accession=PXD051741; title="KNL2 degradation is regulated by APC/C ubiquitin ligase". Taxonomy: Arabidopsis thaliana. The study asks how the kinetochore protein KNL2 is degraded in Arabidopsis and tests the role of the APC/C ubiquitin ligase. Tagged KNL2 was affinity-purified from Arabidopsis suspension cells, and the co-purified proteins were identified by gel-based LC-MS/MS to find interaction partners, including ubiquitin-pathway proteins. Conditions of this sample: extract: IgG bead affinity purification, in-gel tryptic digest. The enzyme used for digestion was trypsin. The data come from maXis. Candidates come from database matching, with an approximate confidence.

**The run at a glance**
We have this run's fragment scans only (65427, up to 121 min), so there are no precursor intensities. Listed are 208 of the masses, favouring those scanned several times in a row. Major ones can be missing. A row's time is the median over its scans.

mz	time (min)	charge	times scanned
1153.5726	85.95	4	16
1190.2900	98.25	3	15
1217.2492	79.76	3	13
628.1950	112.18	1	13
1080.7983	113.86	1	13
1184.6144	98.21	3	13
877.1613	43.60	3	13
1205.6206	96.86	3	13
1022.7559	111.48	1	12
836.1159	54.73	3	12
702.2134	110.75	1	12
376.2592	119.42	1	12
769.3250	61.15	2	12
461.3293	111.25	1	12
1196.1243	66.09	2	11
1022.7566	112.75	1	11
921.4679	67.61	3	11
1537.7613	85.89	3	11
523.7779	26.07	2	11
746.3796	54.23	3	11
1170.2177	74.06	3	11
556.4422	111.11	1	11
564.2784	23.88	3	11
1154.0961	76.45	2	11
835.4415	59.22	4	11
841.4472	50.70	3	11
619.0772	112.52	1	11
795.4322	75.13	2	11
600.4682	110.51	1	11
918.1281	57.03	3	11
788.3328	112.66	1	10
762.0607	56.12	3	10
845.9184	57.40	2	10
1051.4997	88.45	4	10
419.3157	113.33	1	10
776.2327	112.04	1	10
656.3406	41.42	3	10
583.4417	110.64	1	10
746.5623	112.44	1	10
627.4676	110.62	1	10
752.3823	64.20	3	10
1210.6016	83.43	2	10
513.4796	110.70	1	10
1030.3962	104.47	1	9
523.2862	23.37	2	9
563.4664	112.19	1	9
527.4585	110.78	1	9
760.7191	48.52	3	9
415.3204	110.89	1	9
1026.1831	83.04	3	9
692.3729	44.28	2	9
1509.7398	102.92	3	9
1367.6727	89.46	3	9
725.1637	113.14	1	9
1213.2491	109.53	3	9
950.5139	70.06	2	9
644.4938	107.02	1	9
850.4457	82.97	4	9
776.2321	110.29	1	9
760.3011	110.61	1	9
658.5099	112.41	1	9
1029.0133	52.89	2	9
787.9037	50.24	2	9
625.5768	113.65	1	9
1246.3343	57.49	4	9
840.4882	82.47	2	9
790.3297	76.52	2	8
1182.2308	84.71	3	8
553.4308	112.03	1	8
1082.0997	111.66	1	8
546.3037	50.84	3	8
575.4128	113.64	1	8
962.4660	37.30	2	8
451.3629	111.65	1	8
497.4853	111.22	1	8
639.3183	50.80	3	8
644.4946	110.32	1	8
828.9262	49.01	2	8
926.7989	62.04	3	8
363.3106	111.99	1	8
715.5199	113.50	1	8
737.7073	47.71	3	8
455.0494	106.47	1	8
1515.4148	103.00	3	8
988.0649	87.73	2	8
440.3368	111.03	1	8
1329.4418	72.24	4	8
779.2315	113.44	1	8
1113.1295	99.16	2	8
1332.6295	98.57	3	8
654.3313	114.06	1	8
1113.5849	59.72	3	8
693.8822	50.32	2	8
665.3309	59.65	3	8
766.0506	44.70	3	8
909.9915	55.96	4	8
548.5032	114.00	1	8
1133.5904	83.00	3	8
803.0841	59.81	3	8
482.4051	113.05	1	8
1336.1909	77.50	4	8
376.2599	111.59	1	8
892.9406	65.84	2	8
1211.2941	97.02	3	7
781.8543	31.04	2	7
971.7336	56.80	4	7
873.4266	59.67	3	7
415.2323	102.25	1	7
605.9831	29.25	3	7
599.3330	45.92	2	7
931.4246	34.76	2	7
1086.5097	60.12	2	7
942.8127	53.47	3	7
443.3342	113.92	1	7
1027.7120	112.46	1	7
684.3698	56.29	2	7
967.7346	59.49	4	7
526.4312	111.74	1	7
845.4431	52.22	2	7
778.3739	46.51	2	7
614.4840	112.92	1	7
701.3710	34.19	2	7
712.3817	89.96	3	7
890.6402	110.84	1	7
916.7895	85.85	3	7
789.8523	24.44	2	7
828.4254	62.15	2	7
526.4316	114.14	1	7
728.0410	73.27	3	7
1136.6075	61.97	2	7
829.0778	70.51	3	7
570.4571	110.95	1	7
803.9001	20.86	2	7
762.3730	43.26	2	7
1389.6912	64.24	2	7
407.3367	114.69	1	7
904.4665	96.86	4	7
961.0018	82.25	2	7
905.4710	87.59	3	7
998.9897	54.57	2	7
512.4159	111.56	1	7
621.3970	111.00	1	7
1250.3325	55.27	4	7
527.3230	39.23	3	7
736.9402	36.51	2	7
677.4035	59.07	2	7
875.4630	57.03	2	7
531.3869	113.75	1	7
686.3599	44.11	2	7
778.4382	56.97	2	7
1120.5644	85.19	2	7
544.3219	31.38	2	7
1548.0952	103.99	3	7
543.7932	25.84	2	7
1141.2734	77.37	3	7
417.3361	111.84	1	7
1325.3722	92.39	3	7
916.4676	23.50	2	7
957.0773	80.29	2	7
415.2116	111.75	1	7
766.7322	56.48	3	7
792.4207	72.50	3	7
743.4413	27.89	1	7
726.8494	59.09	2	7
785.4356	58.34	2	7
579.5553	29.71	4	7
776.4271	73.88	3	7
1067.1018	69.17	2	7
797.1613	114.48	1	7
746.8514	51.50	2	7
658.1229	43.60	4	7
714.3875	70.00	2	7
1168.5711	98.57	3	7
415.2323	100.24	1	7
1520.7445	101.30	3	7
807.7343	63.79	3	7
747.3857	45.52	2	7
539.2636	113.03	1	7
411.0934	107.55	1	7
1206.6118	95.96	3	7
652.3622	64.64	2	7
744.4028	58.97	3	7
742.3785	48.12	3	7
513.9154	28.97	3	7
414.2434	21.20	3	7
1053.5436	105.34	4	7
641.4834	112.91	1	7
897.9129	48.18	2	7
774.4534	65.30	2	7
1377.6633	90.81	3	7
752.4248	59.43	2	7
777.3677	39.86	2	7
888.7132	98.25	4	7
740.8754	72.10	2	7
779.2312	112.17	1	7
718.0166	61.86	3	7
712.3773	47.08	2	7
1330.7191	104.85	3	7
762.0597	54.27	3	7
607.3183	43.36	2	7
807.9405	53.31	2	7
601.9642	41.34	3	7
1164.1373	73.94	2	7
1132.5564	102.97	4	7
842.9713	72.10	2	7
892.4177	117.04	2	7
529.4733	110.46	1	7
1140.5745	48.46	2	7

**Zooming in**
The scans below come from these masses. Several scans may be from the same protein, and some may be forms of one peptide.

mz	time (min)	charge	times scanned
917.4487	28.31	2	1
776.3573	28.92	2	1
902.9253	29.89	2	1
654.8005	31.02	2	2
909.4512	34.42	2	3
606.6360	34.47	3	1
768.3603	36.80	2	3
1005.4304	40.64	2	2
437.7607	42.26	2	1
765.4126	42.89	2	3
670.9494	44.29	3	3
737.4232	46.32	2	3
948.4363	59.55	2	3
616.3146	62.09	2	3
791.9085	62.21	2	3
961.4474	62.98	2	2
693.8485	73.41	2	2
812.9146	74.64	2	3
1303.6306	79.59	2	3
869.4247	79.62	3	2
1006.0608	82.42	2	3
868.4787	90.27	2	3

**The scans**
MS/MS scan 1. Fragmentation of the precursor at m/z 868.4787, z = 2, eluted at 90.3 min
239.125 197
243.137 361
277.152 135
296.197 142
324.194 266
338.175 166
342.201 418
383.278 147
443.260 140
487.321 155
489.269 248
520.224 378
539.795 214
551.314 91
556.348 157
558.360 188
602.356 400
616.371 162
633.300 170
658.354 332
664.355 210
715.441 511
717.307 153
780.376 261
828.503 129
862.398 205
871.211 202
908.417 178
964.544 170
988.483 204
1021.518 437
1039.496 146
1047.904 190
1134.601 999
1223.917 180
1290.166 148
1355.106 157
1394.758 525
Labelled peaks: y4 = 520.224, y5 = 633.300, y6 = 780.376, y8 = 1021.518, y9 = 1134.601, y11 = 1394.758, b2 = 243.137, b3 = 342.201, b4 = 489.269, b5 = 602.356, b6 = 715.441, b3-H2O = 324.194
Sequence: ELVFLILQFLDEEK (prob. 0.99)

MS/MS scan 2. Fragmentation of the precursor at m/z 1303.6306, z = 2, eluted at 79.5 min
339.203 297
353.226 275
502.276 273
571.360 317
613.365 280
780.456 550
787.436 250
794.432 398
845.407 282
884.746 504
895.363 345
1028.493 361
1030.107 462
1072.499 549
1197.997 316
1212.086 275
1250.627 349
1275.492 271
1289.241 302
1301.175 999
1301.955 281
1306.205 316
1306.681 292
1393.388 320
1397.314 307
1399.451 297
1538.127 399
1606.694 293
Labelled peaks: y11 = 1072.499, b7 = 895.363
Sequence: FWDMDTVQLLTAIDGDGGLQASPR (prob. 0.60)

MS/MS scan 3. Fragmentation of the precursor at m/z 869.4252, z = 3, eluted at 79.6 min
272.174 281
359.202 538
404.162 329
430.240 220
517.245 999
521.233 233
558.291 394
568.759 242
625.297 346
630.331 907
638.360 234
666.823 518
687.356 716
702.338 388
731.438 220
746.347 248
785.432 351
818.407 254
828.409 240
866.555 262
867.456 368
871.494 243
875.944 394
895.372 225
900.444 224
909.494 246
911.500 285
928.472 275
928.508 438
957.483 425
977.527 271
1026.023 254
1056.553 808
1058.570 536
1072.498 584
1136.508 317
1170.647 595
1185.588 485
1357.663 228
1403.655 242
Labelled peaks: y2 = 272.174, y3 = 359.202, y4 = 430.240, y5 = 558.291, y8 = 785.432, y9 = 900.444, y10 = 957.483, y11 = 1072.498, y12 = 1185.588, y14 = 1357.663, b7 = 895.372, b9 = 1136.508, b12-H2O = 1403.655
Sequence: FWDMDTVQLLTAIDGDGGLQASPR (prob. 0.99)

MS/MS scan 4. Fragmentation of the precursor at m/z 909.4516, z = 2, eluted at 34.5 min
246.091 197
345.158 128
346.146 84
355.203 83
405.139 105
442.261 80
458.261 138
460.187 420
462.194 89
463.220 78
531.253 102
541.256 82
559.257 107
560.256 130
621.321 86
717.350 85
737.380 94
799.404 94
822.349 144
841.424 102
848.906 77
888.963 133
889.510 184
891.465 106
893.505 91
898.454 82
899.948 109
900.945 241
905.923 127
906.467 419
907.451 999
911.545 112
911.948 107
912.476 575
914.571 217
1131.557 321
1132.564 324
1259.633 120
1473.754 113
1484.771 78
Labelled peaks: y4 = 463.220, y7 = 822.349, y10 = 1131.557, y11 = 1259.633, y13 = 1473.754, y13++ = 737.380, b2 = 246.091, b3 = 345.158, b4 = 460.187, b5 = 559.257, y11-H2O++ = 621.321, prec-NH3++ = 900.945, MVD internal = 346.146, y10 M+1 = 1132.564
Sequence: NMVDVKPVITEESNDK (prob. 0.90)

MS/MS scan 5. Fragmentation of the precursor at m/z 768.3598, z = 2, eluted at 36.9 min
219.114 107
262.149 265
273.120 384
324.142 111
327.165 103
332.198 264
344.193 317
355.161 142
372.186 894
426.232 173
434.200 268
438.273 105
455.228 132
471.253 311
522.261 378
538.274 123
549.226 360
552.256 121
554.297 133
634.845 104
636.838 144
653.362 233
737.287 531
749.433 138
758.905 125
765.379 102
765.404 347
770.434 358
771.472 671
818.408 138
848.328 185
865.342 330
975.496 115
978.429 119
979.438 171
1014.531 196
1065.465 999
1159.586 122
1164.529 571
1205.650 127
Labelled peaks: y2 = 262.149, y4 = 434.200, y5 = 549.226, y7 = 737.287, y8 = 865.342, y9 = 978.429, y10 = 1065.465, y11 = 1164.529, b3 = 273.120, b4 = 372.186, b5 = 471.253, y8-NH3 = 848.328, b4-NH3 = 355.161, b7-H2O = 653.362, a4 = 344.193
Sequence: SANVVSIQGMN[+0.9840]GDSR (prob. 0.99)

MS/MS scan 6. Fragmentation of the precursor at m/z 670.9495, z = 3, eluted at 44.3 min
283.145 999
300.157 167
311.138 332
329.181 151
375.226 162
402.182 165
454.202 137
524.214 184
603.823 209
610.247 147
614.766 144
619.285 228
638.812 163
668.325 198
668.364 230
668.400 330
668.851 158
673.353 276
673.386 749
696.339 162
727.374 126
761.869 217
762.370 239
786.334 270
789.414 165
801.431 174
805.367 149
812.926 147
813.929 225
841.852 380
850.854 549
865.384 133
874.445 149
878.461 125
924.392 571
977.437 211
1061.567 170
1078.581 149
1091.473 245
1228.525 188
Labelled peaks: y3 = 375.226, y5 = 619.285, y6 = 805.367, y9 = 1091.473, y10 = 1228.525, y10++ = 614.766, y13++ = 786.334, y14++ = 850.854, y15++ = 924.392, b2 = 311.138, y14-H2O++ = 841.852, a2 = 283.145
Sequence: YFEDEVHN[+0.9840]GNWDEVEK (prob. 0.55); YFEDEVHNGN[+0.9840]WDEVEK (prob. 0.45)
Localization is not certain.

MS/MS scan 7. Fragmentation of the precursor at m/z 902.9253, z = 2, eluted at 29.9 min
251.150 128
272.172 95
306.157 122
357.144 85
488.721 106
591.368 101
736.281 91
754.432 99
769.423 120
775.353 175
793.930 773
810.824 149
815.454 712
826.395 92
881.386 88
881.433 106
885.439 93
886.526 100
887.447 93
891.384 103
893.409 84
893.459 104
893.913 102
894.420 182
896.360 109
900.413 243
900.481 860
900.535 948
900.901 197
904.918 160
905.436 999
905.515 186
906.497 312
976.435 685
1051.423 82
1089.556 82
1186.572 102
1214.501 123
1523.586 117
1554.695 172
Labelled peaks: y2 = 306.157, y9 = 1051.423, y10 = 1214.501, y13 = 1554.695, b2 = 251.150, b5 = 591.368, b6 = 754.432, prec-H2O++ = 893.913, prec-NH3++ = 894.420
Sequence: HIVQLYSYHGGEDMR (prob. 0.90)

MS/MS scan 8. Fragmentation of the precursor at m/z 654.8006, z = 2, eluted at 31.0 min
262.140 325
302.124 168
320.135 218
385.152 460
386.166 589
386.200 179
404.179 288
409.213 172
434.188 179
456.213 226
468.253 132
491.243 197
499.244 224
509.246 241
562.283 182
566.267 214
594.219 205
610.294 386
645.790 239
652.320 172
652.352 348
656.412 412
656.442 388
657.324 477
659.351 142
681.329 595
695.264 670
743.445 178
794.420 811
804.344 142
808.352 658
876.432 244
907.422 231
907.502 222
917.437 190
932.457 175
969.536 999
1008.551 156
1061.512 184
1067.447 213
Labelled peaks: y2 = 262.140, y4 = 434.188, y5 = 594.219, y6 = 695.264, y7 = 808.352, y8 = 907.422, y9 = 1067.447, b3-NH3 = 385.152, prec-H2O++ = 645.790
Sequence: QLC[+57.0215]VITC[+57.0215]GDDK (prob. 0.99)

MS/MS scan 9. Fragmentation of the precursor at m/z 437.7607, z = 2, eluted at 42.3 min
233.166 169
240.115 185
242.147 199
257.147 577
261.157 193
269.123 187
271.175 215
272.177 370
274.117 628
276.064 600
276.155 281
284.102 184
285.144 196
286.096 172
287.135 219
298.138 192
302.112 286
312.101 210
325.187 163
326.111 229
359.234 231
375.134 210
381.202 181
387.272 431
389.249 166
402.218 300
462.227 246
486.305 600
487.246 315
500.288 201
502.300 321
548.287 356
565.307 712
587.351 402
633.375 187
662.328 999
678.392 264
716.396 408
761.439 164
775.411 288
Labelled peaks: y3 = 389.249, y4 = 486.305, y5 = 633.375, y6 = 761.439, b2 = 242.147, y2-NH3 = 271.175
Sequence: LQFPTLR (prob. 0.90)

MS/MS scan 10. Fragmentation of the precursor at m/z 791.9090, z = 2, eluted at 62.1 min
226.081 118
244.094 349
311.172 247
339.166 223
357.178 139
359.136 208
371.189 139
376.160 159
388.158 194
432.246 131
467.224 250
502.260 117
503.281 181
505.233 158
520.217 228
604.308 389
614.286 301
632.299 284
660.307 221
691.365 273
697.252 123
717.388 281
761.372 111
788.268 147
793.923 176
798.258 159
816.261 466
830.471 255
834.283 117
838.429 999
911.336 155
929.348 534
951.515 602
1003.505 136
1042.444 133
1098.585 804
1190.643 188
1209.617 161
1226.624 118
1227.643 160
Labelled peaks: y4 = 432.246, y5 = 503.281, y7 = 691.365, y8 = 838.429, y9 = 951.515, y10 = 1098.585, y11 = 1226.624, b2 = 244.094, b3 = 357.178, b5 = 632.299, y11-NH3 = 1209.617, b2-H2O = 226.081, b3-H2O = 339.166, b4-H2O = 467.224, b5-H2O = 614.286, a5 = 604.308
Sequence: ENIQFIFSTALDGK (prob. 0.50); ENIQFIFSTAIDGK (prob. 0.50)
Mass alone cannot separate the I and L versions.

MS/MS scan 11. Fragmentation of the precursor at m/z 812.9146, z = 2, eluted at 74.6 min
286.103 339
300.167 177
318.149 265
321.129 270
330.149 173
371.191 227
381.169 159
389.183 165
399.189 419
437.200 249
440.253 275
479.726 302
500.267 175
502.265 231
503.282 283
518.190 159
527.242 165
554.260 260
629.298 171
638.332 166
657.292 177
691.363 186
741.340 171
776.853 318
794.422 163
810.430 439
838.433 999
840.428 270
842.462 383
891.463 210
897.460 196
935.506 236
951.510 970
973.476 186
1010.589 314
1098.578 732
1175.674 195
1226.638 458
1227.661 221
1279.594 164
Labelled peaks: y5 = 503.282, y7 = 691.363, y8 = 838.433, y9 = 951.510, y10 = 1098.578, y11 = 1226.638, b2 = 286.103, b3 = 399.189, b4 = 527.242, b3-H2O = 381.169, b5-NH3 = 657.292, a3 = 371.191
Sequence: [+42.0106]-ENIQFIFSTALDGK (prob. 0.50); [+42.0106]-ENIQFIFSTAIDGK (prob. 0.40)
Mass alone cannot separate the I and L versions.

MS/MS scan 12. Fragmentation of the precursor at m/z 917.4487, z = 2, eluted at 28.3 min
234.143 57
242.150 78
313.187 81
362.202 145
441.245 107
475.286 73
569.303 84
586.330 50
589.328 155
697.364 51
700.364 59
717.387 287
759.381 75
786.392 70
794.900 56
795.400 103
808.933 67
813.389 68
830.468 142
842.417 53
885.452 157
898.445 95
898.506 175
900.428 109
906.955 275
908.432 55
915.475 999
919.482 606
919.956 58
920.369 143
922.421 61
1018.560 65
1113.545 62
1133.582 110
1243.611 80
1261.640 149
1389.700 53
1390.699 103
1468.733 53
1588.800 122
Labelled peaks: y10-H2O = 1113.545, prec-CH4SO++ = 885.452, prec-H2O++ = 908.432
Sequence: NM[+15.9949]VDVKPVITEESNDK (prob. 0.60)

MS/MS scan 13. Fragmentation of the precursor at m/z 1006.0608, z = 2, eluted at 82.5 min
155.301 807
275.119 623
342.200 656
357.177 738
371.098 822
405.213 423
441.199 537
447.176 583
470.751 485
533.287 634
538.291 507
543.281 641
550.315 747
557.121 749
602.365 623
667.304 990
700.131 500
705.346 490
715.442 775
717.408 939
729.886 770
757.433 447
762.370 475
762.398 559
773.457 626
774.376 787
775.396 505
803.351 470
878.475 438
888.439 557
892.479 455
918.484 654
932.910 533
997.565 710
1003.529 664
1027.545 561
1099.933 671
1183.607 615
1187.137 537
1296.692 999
Labelled peaks: y9 = 1183.607, y10 = 1296.692, b3 = 342.200, b5 = 602.365, b6 = 715.442, prec-NH3++ = 997.565
Sequence: ELVFLILQFLDEEKFK (prob. 0.35)

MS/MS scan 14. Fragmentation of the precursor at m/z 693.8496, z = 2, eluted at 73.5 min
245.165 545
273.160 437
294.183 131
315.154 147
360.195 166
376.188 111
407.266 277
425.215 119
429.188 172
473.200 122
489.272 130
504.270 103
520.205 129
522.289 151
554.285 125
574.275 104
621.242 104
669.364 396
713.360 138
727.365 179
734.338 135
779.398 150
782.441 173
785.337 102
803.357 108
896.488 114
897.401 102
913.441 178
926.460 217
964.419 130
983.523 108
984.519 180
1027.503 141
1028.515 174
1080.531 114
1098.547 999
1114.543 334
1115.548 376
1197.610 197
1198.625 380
Labelled peaks: y2 = 294.183, y3 = 407.266, y6 = 779.398, y7 = 926.460, y8 = 1027.503, y9 = 1114.543, b2 = 273.160, b3 = 360.195, a2 = 245.165, FNEE internal = 520.205, y8 M+1 = 1028.515, y9 M+1 = 1115.548
Sequence: [+26.0157]-VFSTFNEELFK (prob. 0.85)

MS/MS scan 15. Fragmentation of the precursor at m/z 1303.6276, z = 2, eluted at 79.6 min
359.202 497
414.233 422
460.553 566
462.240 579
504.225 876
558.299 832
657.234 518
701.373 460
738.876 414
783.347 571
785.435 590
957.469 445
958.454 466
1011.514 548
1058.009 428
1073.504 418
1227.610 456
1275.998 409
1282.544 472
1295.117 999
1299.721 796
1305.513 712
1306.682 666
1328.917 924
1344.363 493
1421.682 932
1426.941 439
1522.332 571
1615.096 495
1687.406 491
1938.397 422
The same neutral mass as scan 3, at another charge and at about the same time. Recurring here: scan 3's y3, y5, y8 and y10.
Labelled peaks: y3 = 359.202, y5 = 558.299, y8 = 785.435, y10 = 957.469, b12 = 1421.682, prec-NH3++ = 1295.117
Sequence: FWDMDTVQLLTAIDGDGGLQASPR (prob. 0.60)

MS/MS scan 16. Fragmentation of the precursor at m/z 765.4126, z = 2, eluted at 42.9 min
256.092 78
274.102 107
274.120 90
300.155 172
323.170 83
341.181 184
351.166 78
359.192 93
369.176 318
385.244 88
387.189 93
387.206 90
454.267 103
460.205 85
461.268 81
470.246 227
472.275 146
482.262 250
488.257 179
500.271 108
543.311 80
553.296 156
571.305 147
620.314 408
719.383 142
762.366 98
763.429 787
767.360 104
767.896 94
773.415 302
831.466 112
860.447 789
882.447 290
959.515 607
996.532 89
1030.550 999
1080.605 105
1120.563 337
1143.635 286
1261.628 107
Labelled peaks: y7 = 773.415, y7++ = 387.206, y8 = 860.447, y9 = 959.515, y10 = 1030.550, y11 = 1143.635, b3 = 274.102, b4 = 387.189, b5 = 500.271, b6 = 571.305, b3-H2O = 256.092, b4-H2O = 369.176, b5-H2O = 482.262, b6-H2O = 553.296, a4 = 359.192, a5 = 472.275, a6 = 543.311, SLLA internal = 385.244
Sequence: EGSLLAVSGNENVIK (prob. 0.90)

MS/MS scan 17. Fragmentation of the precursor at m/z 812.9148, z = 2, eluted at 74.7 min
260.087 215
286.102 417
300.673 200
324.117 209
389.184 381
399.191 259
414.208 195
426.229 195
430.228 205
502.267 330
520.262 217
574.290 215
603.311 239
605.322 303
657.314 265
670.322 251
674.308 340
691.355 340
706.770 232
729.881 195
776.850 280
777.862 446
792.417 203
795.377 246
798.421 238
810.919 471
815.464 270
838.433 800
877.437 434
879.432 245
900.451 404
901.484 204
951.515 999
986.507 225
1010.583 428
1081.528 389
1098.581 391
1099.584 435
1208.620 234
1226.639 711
Labelled peaks: y7 = 691.355, y8 = 838.433, y9 = 951.515, y10 = 1098.581, y11 = 1226.639, b2 = 286.102, b3 = 399.191, b5 = 674.308, y11-H2O = 1208.620, y11-NH3++ = 605.322, y10 M+1 = 1099.584
Sequence: [+42.0106]-ENIQFIFSTALDGK (prob. 0.20); [+42.0106]-ENIQFIFSTAIDGK (prob. 0.15)
Mass alone cannot separate the I and L versions.

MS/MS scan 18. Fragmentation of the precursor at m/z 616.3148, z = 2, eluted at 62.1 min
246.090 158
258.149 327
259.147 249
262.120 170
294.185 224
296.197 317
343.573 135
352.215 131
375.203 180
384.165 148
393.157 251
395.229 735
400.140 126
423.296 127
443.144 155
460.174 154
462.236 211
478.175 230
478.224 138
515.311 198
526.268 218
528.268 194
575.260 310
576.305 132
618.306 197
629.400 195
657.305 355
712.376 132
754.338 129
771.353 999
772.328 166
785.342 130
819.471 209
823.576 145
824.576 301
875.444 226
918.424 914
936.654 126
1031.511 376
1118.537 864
Labelled peaks: y2 = 294.185, y3 = 395.229, y4 = 526.268, y5 = 657.305, y6 = 771.353, y7 = 918.424, y8 = 1031.511, y9 = 1118.537, y6-NH3 = 754.338, b3-H2O = 296.197, NM internal = 246.090, FN internal = 262.120, LFN internal = 375.203, FNM internal = 393.157, SLFN internal = 462.236, NMMT internal = 478.175
Sequence: ISLFNMMTFK (prob. 0.99)

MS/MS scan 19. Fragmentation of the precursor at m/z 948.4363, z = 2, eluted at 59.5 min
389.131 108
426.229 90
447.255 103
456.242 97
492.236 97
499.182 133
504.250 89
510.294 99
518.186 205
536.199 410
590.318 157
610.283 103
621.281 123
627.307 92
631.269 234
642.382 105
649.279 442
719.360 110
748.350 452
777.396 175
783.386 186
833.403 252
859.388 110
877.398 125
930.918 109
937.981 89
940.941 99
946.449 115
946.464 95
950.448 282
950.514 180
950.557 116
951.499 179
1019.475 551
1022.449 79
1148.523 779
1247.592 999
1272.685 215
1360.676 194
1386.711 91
Labelled peaks: y6 = 590.318, y7 = 719.360, y8 = 833.403, y9 = 1019.475, y10 = 1148.523, y11 = 1247.592, y12 = 1360.676, b4 = 389.131, b5 = 536.199, b6 = 649.279, b7 = 748.350, b8 = 877.398, b5-H2O = 518.186, b6-H2O = 631.269, b8-H2O = 859.388
Sequence: DGESFIVEWNESEGAVK (prob. 0.99)

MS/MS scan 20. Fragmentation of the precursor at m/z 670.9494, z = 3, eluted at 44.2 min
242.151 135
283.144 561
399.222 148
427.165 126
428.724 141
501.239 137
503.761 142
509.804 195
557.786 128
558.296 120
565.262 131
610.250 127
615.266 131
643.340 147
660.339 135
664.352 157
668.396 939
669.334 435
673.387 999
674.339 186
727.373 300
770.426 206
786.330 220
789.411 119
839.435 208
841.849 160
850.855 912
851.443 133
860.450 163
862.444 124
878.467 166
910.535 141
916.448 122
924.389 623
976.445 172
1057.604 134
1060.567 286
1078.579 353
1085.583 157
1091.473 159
Labelled peaks: y8 = 976.445, y9 = 1091.473, y13++ = 786.330, y14++ = 850.855, y15++ = 924.389, y14-H2O++ = 841.849, a2 = 283.144
Sequence: YFEDEVHN[+0.9840]GNWDEVEK (prob. 0.80)

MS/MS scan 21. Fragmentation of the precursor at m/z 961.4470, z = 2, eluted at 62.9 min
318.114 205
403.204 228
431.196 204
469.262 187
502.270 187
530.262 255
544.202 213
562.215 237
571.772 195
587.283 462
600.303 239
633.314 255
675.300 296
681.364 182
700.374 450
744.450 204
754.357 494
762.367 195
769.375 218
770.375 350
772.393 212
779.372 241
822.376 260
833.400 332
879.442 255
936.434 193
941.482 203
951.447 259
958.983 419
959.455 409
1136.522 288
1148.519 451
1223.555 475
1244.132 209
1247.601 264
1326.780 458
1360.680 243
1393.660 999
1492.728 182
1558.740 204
Labelled peaks: y8 = 833.400, y10 = 1148.519, y11 = 1247.601, y12 = 1360.680, b5 = 562.215, b6 = 675.300, b5-H2O = 544.202
Sequence: [+26.0157]-DGESFIVEWNESEGAVK (prob. 0.25)

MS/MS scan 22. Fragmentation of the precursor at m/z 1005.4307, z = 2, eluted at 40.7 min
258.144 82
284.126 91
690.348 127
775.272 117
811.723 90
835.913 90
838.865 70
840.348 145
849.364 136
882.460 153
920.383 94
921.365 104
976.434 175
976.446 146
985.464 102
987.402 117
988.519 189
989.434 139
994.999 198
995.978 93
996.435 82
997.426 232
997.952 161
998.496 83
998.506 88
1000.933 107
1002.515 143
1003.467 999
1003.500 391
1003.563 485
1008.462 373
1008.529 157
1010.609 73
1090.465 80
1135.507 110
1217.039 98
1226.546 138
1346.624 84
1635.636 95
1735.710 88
Labelled peaks: y8 = 976.434, y9 = 1090.465, b7 = 920.383, b13 = 1635.636, y2-H2O = 258.144, prec-H2O++ = 996.435
Sequence: YFEDEVHNGNWDEVEK (prob. 0.60)

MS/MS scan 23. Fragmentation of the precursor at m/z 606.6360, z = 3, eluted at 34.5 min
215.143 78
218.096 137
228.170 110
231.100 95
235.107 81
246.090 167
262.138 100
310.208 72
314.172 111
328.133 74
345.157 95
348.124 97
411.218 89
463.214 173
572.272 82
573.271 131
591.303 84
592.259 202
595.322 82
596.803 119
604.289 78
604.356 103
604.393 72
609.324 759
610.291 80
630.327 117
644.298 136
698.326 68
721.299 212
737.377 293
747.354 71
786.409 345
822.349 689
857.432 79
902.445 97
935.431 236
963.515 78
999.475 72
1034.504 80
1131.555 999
The same neutral mass as scan 4, in a different charge state and at about the same time. The peaks in common include scan 4's b2, b3, y4, y7, y10 and y13++.
Labelled peaks: y2 = 262.138, y4 = 463.214, y5 = 592.259, y6 = 721.299, y7 = 822.349, y8 = 935.431, y9 = 1034.504, y10 = 1131.555, y11++ = 630.327, y13++ = 737.377, b2 = 246.090, b3 = 345.157, b3-NH3 = 328.133, a2 = 218.096, VK internal = 228.170, VDV internal = 314.172
Sequence: NMVDVKPVITEESNDK (prob. 0.99)

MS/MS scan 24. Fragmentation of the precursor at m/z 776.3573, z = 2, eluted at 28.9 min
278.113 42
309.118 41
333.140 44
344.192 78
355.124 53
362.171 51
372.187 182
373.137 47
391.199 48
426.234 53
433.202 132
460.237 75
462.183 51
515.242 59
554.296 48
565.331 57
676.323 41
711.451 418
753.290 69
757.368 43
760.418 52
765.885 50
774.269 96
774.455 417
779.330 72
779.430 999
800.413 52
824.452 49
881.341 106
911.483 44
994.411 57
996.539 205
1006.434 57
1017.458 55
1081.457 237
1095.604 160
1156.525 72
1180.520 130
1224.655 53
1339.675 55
Against scan 5, the neutral mass is about 16.00 Da heavier. Recurring here: that scan's b4. Moved by the same mass: that scan's y7 to 753.290, y8 to 881.341, y9 to 994.411, y10 to 1081.457, y11 to 1180.520.
Labelled peaks: y7 = 753.290, y8 = 881.341, y9 = 994.411, y10 = 1081.457, y11 = 1180.520, b4 = 372.187, y10-CH4SO = 1017.458, a4 = 344.192
Sequence: SANVVSIQGM[+15.9949]N[+0.9840]GDSR (prob. 0.75)

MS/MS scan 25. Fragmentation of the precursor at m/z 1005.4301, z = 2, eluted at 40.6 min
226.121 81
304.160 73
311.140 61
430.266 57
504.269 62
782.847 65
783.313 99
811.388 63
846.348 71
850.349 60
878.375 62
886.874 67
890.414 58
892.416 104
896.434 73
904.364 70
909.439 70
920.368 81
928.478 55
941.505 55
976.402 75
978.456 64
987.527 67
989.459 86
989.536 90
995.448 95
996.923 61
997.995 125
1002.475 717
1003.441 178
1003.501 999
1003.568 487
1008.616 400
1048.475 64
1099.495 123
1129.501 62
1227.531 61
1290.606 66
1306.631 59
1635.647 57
Labelled peaks: y4 = 504.269, y10 = 1227.531, y14++ = 850.349, b2 = 311.140, b6 = 783.313, b7 = 920.368, b13 = 1635.647, prec-NH3++ = 996.923
Sequence: YFEDEVHNGNWDEVEK (prob. 0.90)

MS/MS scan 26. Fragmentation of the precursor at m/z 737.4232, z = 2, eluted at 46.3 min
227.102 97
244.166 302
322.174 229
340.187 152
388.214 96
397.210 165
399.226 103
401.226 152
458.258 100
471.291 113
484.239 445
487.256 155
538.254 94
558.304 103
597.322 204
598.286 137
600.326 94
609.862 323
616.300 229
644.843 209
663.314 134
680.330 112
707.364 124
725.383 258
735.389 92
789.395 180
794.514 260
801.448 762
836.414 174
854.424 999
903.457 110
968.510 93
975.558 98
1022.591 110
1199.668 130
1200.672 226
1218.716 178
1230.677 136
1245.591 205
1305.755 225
Labelled peaks: y2 = 244.166, y5 = 471.291, y8 = 794.514, y10 = 1022.591, y12 = 1218.716, y12++ = 609.862, y13 = 1305.755, b7 = 680.330, b13 = 1230.677, b7-NH3 = 663.314
Sequence: APSPVNNPLLGGIPK (prob. 0.90)
Probable co-eluting peptide: SKELTTEIDNNIEQISSYK [z=3] - y3 = 397.210, b4 = 458.258, y4 = 484.239, y5 = 597.322, y6 = 725.383, b7 = 789.395, y7 = 854.424, b11 = 1245.591

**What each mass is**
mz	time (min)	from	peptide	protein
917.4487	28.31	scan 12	NM[+15.9949]VDVKPVITEESNDK (uncertain)	TPL (or a close relative), if the peptide is right
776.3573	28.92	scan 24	SANVVSIQGM[+15.9949]N[+0.9840]GDSR (uncertain)	TPL, if the peptide is right
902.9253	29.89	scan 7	HIVQLYSYHGGEDMR	TPL (or a close relative)
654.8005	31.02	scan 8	QLC[+57.0215]VITC[+57.0215]GDDK	TPL (or a close relative)
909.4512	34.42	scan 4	NMVDVKPVITEESNDK	TPL (or a close relative)
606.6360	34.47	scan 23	NMVDVKPVITEESNDK	TPL (or a close relative)
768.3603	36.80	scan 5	SANVVSIQGMN[+0.9840]GDSR	TPL
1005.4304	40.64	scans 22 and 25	YFEDEVHNGNWDEVEK	TPL (or a close relative)
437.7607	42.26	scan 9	LQFPTLR	TPL (or a close relative)
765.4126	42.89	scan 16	EGSLLAVSGNENVIK	TPL
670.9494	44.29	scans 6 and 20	YFEDEVHN[+0.9840]GNWDEVEK (uncertain)	TPL (or a close relative), if the peptide is right
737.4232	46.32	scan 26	APSPVNNPLLGGIPK	TPL
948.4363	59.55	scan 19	DGESFIVEWNESEGAVK	TPL (or a close relative)
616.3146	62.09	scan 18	ISLFNMMTFK	TPL (or a close relative)
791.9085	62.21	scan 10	ENIQFIFSTALDGK (I or L uncertain)	TPL (or a close relative)
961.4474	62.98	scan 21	[+26.0157]-DGESFIVEWNESEGAVK (only a guess)	TPL (or a close relative), if the peptide is right
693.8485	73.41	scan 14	[+26.0157]-VFSTFNEELFK	TPL (or a close relative)
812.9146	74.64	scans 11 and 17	[+42.0106]-ENIQFIFSTALDGK (I or L uncertain)	TPL (or a close relative)
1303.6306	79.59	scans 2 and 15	FWDMDTVQLLTAIDGDGGLQASPR (uncertain)	a variant or close relative of TPL, if the peptide is right
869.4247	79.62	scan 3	FWDMDTVQLLTAIDGDGGLQASPR	a variant or close relative of TPL
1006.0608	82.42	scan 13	ELVFLILQFLDEEKFK (only a guess)	TPL (or a close relative), if the peptide is right
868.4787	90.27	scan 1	ELVFLILQFLDEEK	TPL (or a close relative)

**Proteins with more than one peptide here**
- Scans 1, 3, 4, 5, 6, 7, 8, 9, 10, 11, 14, 16, 18, 19, 23, 25 and 26: 14 peptides of Protein TOPLESS (TPL, Q94AI7) or of its close relatives. Scans 2, 12, 13, 15, 17, 20, 21, 22 and 24 may belong here too.